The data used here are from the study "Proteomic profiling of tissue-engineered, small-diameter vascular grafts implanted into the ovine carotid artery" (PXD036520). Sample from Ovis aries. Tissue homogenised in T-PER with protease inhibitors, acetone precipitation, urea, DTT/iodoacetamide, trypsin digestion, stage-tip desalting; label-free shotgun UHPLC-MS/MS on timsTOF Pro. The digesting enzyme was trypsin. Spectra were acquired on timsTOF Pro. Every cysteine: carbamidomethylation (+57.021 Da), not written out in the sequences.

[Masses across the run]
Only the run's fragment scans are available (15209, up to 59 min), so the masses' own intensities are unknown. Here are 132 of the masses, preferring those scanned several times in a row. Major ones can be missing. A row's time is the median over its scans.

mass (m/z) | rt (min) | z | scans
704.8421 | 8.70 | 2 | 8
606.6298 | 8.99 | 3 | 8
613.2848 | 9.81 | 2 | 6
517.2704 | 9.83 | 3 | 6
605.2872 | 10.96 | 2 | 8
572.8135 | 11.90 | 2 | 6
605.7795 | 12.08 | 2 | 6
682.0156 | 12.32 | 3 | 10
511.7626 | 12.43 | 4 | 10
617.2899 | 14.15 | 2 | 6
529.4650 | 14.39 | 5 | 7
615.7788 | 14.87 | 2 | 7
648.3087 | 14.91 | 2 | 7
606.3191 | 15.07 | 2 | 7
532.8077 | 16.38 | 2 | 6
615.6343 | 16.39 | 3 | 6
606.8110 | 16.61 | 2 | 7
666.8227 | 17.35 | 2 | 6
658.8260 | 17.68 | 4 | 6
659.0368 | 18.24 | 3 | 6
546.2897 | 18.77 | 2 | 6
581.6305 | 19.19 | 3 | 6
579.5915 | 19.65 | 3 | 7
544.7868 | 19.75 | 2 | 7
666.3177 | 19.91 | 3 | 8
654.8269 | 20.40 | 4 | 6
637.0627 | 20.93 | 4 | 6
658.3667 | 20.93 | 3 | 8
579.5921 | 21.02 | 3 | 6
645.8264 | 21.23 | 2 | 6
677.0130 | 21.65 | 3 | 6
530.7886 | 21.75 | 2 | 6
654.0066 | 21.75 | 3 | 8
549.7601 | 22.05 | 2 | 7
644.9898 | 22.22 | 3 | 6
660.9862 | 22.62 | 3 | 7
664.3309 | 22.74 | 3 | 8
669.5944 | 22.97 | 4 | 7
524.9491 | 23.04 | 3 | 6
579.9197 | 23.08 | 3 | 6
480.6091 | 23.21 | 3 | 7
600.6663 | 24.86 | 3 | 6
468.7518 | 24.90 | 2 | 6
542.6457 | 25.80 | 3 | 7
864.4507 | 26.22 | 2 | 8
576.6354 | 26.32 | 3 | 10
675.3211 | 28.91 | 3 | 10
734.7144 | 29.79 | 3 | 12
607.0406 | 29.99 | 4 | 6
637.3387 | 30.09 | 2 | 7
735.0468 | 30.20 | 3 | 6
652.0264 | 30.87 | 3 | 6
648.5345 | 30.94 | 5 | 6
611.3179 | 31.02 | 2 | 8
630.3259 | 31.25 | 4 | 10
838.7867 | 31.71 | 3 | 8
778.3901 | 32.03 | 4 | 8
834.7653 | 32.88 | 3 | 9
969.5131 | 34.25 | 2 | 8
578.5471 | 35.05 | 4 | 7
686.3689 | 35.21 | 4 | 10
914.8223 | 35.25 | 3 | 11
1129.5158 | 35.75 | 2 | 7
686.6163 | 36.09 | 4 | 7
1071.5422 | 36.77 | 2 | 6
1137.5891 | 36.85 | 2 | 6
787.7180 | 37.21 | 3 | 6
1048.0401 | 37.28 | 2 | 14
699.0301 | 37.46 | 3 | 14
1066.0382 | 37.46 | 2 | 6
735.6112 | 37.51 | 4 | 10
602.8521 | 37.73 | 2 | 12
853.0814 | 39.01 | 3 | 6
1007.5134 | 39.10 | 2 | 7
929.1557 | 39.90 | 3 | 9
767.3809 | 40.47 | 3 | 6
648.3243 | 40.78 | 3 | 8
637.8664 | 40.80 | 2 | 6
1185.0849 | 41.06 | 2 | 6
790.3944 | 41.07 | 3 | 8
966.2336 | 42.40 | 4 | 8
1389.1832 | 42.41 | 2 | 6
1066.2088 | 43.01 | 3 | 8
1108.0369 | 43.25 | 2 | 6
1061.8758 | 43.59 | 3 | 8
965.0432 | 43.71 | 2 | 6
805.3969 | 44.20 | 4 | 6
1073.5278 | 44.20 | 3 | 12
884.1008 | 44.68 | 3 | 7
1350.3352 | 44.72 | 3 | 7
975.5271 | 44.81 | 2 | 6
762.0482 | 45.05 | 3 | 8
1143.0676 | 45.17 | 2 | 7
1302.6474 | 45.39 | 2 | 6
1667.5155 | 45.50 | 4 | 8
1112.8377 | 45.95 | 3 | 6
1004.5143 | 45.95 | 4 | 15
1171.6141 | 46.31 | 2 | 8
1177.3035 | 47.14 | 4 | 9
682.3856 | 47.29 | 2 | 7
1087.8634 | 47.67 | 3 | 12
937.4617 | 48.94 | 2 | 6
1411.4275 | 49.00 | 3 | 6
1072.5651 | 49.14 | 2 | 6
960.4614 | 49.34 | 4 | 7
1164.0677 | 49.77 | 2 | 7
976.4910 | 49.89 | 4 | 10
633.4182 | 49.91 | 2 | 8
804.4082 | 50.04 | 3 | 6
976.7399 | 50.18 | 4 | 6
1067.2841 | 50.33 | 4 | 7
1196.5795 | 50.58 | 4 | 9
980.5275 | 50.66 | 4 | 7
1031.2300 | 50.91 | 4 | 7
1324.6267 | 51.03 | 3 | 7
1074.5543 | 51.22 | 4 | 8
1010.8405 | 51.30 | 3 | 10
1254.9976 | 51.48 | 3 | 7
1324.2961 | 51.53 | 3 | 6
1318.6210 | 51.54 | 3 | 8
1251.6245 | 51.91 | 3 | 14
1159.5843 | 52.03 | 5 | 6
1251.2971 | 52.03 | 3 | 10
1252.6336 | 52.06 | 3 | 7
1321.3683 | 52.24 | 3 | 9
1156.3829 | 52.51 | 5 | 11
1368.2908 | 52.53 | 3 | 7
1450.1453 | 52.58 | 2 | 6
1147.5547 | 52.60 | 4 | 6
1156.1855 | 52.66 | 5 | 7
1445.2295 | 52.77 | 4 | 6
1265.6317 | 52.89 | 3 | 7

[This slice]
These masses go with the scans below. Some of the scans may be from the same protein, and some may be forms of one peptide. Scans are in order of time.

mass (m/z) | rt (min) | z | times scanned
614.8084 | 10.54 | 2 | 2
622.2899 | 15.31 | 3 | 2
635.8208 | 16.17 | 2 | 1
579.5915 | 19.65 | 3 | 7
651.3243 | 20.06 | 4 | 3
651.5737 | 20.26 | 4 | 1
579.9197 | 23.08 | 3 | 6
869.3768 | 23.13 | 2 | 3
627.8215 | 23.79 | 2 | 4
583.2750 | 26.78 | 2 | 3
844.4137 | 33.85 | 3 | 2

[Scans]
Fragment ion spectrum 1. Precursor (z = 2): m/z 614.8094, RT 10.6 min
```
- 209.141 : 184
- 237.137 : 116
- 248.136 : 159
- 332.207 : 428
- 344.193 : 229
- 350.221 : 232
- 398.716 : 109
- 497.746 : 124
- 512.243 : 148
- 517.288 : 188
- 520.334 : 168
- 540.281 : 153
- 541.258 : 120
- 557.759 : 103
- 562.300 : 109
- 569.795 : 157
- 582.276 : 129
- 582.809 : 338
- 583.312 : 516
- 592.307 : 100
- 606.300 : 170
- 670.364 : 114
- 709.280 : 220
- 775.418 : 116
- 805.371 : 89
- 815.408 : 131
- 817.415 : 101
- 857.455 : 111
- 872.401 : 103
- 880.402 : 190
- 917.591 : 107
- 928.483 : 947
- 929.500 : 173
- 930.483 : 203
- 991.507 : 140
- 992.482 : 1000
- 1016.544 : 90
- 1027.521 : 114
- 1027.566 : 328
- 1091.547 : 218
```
Peak identities:
709.280	y6
992.482	y9 +IGL
1091.547	y10 +V
237.137	b2 +HV
350.221	b3 +I
520.334	b5 +GL
815.408	y8-64
928.483	y9-64
332.207	b3-18
209.141	a2
582.809	precursor-64(2+)
606.300	precursor-17(2+)
Sequence: HVIGLQM[+15.9949]GSN[+0.9840]R
Chance of being right: 15%
Alternative assignments: HVIGLQ[+0.9840]M[+15.9949]GSNR (prob. 10%)
Positional isomers that this scan does not fully resolve.

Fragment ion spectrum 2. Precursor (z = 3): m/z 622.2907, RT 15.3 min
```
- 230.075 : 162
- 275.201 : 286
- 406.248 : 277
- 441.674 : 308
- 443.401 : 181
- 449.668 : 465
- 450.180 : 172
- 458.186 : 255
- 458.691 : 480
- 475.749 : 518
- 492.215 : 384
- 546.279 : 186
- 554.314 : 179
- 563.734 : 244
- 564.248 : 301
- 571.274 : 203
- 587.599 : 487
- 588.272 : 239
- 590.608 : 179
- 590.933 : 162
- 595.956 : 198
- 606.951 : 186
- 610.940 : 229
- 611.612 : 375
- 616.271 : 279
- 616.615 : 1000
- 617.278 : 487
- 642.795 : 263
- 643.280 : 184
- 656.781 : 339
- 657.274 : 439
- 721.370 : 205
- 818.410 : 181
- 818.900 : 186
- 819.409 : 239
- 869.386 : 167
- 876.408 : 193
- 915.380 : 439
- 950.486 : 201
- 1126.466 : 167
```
Peak identities:
406.248	y3 +MKK
950.486	y7
475.749	y7(2+)
721.370	y11(2+)
818.410	y13(2+) +GH
230.075	b2 +ND
915.380	b8
458.186	b8(2+)
1126.466	b10 +PN
563.734	b10(2+)
656.781	b11(2+) +W
449.668	b8-17(2+)
616.615	precursor-17(3+)
Sequence: NDGHYRGDPNWFMKK
Chance of being right: 90%

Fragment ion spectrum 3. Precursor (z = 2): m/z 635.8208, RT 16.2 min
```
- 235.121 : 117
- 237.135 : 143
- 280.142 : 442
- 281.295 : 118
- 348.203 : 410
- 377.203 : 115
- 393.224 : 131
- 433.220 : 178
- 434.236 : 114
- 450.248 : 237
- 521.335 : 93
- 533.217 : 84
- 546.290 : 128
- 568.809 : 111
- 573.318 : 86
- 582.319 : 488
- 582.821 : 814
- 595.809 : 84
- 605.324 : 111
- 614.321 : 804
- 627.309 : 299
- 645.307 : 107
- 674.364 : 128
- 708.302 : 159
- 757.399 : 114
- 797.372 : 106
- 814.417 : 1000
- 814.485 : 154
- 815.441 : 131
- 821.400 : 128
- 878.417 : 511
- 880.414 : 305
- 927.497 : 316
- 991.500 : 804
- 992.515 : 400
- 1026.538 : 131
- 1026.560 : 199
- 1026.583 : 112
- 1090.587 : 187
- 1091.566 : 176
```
Peak identities:
433.220	y4
708.302	y6 +QM[+15.9949]
821.400	y7 +L
878.417	y8 +G
991.500	y9 +I
1090.587	y10 +V
280.142	b2 +[+43.0058]-HV
393.224	b3 +I
450.248	b4 +G
757.399	y7-64
814.417	y8-64
674.364	b6-17
627.309	precursor-17(2+)
Sequence: [+43.0058]-HVIGLQM[+15.9949]GSNR
Chance of being right: 80%

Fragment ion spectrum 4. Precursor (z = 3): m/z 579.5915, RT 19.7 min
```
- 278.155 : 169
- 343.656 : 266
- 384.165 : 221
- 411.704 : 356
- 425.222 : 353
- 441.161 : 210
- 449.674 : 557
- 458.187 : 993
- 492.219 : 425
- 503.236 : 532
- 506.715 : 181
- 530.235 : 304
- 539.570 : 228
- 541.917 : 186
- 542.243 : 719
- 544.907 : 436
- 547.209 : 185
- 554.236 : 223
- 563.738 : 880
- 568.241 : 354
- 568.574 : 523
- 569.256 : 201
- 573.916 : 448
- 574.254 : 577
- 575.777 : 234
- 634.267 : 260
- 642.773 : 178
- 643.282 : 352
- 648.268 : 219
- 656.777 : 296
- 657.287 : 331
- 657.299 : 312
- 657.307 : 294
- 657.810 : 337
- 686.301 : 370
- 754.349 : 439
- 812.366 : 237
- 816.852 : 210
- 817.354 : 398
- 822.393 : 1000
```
Compared with scan 2, the neutral mass is about 128.10 Da lighter. The peaks in common include scan 2's b8(2+), b10(2+) and b11(2+). Shifted by that mass, divided by the ion's charge: scan 2's y3 to 278.155 (y2 here), y7 to 822.393 (y6 here), y7(2+) to 411.704 (y6(2+) here), y11(2+) to 657.307 (y10(2+) here), y13(2+) to 754.349 (y12(2+) here).
Peak identities:
278.155	y2 +MK
425.222	y3 +F
822.393	y6 +PNW
411.704	y6(2+)
575.777	y9(2+) +RGD
657.307	y10(2+) +Y
754.349	y12(2+) +GH
503.236	y12(3+)
458.187	b8(2+)
506.715	b9(2+) +P
563.738	b10(2+) +N
656.777	b11(2+) +W
449.674	b8-17(2+)
648.268	b11-17(2+)
573.916	precursor-17(3+)
492.219	int YRGD
574.254	precursor-17(3+) isotope
657.810	y10(2+) isotope
Sequence: NDGHYRGDPNWFMK
Chance of being right: 99%

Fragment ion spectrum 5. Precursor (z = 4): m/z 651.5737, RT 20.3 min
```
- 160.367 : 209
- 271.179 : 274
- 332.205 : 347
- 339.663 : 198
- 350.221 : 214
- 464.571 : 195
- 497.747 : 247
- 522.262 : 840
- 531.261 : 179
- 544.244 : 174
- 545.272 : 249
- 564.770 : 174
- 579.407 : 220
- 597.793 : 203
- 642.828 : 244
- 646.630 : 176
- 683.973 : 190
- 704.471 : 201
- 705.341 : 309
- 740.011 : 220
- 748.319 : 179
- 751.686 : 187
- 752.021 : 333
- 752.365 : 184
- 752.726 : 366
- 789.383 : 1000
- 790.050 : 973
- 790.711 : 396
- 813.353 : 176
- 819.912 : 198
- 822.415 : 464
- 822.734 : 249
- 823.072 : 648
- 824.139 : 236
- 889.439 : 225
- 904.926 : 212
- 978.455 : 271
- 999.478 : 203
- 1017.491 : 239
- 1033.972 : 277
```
Peak identities: none
Sequence: no confident match

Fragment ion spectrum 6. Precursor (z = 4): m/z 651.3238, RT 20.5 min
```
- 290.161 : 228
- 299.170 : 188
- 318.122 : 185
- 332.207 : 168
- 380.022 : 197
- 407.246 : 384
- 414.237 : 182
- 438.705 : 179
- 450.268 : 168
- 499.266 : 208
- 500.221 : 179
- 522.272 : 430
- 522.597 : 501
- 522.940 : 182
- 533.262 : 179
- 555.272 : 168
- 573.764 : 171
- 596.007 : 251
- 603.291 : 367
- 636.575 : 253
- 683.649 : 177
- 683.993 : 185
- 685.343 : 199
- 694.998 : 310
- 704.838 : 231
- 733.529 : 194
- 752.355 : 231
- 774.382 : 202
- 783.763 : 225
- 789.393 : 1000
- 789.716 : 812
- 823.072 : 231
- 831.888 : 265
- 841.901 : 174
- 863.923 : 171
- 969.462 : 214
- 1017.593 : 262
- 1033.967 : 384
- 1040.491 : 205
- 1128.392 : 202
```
Peak identities: none
Sequence: no reliable match

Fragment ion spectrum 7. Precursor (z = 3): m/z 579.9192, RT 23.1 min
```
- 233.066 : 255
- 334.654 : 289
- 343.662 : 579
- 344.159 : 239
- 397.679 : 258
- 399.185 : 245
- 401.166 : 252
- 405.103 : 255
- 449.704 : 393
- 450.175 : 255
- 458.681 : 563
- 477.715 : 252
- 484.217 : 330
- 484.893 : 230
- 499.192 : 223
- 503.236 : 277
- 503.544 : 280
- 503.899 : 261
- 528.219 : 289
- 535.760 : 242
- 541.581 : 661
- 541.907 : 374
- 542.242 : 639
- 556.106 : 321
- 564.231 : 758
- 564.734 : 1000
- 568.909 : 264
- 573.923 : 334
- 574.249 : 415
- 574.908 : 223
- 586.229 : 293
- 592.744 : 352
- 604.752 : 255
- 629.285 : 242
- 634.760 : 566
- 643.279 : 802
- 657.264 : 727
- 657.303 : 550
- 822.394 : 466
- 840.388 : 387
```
Peak identities:
822.394	y6
657.303	y10(2+)
503.236	y12(3+) +GH
401.166	b7(2+)
458.681	b8(2+) +D
564.231	b10(2+) +PN
657.264	b11(2+) +W
450.175	b8-17(2+)
573.923	precursor-18(3+)
574.249	precursor-17(3+)
564.734	b10(2+) isotope
Sequence: N[+0.9840]DGHYRGDPNWFMK
Chance of being right: 30%

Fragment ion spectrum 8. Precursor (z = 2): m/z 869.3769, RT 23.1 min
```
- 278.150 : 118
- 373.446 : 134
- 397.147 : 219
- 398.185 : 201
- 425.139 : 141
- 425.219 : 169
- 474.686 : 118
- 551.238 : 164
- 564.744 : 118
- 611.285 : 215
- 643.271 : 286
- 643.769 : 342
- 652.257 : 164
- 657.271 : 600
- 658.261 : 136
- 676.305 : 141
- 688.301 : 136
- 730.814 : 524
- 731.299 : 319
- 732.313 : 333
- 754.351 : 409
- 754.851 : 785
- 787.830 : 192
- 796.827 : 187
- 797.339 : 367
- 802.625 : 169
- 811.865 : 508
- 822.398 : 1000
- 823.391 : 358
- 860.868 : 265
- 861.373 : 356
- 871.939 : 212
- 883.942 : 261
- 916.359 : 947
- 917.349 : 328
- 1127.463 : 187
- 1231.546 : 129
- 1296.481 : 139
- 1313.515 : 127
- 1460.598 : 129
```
Relative to scan 4, this peptide measures about 0.99 Da heavier. The peaks in common include scan 4's y2, y3, y6 and y12(2+). Shifted by that mass, divided by the ion's charge: that scan's b11(2+) to 657.271.
Peak identities:
278.150	y2 +MK
425.219	y3 +F
822.398	y6 +PNW
754.351	y12(2+)
811.865	y13(2+) +D
425.139	b4
916.359	b8
1127.463	b10 +PN
1313.515	b11 +W
657.271	b11(2+)
1460.598	b12 +F
730.814	b12(2+)
1296.481	b11-17
397.147	a4
860.868	precursor-17(2+)
398.185	int PNW
861.373	precursor-17(2+) isotope
Sequence: N[+0.9840]DGHYRGDPNWFMK
Chance of being right: 99%

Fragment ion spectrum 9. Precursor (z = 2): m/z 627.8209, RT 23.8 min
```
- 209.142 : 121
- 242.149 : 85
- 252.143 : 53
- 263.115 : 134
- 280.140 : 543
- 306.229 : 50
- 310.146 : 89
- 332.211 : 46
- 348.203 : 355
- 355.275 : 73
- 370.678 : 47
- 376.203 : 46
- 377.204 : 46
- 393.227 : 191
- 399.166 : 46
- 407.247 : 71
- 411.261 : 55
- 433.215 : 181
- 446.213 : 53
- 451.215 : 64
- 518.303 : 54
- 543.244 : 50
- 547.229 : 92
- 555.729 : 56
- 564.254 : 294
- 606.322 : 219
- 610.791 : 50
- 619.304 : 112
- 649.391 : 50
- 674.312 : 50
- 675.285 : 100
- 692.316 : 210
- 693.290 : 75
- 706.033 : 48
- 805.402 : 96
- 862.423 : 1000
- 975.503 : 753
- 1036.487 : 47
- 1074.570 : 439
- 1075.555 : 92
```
Peak identities:
433.215	y4
564.254	y5 +M
692.316	y6 +Q
805.402	y7 +L
862.423	y8 +G
975.503	y9 +I
1074.570	y10 +V
280.140	b2 +[+43.0058]-HV
393.227	b3 +I
547.229	y5-17
674.312	y6-18
675.285	y6-17
252.143	a2
619.304	precursor-17(2+)
242.149	int LQ
Sequence: [+43.0058]-HVIGLQMGSNR
Chance of being right: 85%

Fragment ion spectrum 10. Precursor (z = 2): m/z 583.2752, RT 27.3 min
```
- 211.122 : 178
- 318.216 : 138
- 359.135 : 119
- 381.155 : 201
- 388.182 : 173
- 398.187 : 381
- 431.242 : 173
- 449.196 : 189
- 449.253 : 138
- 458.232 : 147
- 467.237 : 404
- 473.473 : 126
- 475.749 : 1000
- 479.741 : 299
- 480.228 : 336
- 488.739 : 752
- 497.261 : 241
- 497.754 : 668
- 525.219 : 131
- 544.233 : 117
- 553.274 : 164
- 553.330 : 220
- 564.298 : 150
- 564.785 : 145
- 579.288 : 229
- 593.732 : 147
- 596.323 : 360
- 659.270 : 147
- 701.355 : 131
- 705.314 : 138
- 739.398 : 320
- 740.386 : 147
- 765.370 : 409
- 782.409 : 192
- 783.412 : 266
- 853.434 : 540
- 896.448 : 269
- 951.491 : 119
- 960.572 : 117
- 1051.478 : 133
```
Peak identities:
318.216	y2 +K[+43.0058]K
449.253	y3 +M
596.323	y4 +F
782.409	y5 +W
896.448	y6 +N
497.261	y7(2+) +P
579.288	y4-17
765.370	y5-17
488.739	y7-17(2+)
398.187	int PNW
Sequence: GDPNWFMK[+43.0058]K
Chance of being right: 80%
Alternative assignments: GDPNWFMKK[+43.0058] (prob. 10%)
Positional isomers that this scan does not fully resolve.

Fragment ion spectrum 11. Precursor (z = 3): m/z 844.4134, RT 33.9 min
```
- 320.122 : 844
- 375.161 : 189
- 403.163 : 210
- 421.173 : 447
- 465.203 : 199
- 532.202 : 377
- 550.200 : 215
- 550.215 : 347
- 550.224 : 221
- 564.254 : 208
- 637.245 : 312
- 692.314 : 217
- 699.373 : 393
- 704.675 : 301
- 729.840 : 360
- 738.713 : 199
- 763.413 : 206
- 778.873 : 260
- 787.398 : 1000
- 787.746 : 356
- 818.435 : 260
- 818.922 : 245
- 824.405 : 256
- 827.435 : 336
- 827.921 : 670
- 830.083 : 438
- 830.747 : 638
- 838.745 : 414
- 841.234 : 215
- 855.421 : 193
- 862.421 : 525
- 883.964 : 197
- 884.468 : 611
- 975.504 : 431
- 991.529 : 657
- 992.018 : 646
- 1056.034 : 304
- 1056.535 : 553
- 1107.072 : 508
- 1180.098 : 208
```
Compared with scan 9, the neutral mass is about 1276.59 Da heavier. Shared peaks include that scan's y5, y6, y8 and y9.
Peak identities:
564.254	y5
692.314	y6 +Q
862.421	y8 +GL
975.504	y9 +I
763.413	y14(2+)
827.435	y15(2+) +Q
883.964	y16(2+) +L
991.529	y18(2+) +SQ
1056.034	y19(2+) +E
1180.098	y21(2+) +FT
320.122	b2 +[+43.0058]-EF
421.173	b3 +T
550.215	b4 +E
637.245	b5 +S
778.873	b13(2+)
787.398	y7-18
818.435	y15-18(2+)
818.922	y15-17(2+)
403.163	b3-18
532.202	b4-18
855.421	b15-17(2+)
838.745	precursor-17(3+)
1056.535	y19(2+) isotope
Sequence: [+43.0058]-EFTESQLQEGKHVIGLQMGSNR
Chance of being right: 90%

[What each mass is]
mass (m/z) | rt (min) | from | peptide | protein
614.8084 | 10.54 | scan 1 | HVIGLQM[+15.9949]GSN[+0.9840]R (only a guess) | Transgelin (A0A6P3EA80), if the peptide is right
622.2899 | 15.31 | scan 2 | NDGHYRGDPNWFMKK | Transgelin (A0A6P3EA80)
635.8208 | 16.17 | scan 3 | [+43.0058]-HVIGLQM[+15.9949]GSNR (uncertain) | Transgelin (A0A6P3EA80), if the peptide is right
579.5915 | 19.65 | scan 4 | NDGHYRGDPNWFMK | Transgelin (A0A6P3EA80)
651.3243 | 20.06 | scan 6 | unassigned | -
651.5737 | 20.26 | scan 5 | unassigned | -
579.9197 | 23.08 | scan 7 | N[+0.9840]DGHYRGDPNWFMK (only a guess) | Transgelin (A0A6P3EA80), if the peptide is right
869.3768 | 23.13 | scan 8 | N[+0.9840]DGHYRGDPNWFMK | Transgelin (A0A6P3EA80)
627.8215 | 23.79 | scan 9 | [+43.0058]-HVIGLQMGSNR | Transgelin (A0A6P3EA80)
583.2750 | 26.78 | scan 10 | GDPNWFMK[+43.0058]K (site uncertain) | Transgelin (A0A6P3EA80)
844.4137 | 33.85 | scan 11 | [+43.0058]-EFTESQLQEGKHVIGLQMGSNR | Transgelin (A0A6P3EA80)

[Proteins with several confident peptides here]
- Scans 2, 4, 8, 9, 10 and 11: 5 peptides of Transgelin (JEQ12_005955, A0A6P3EA80). These scans cover residues 141-155 and 162-183 of its 201 residues. Scans 1, 3 and 7 may belong here too.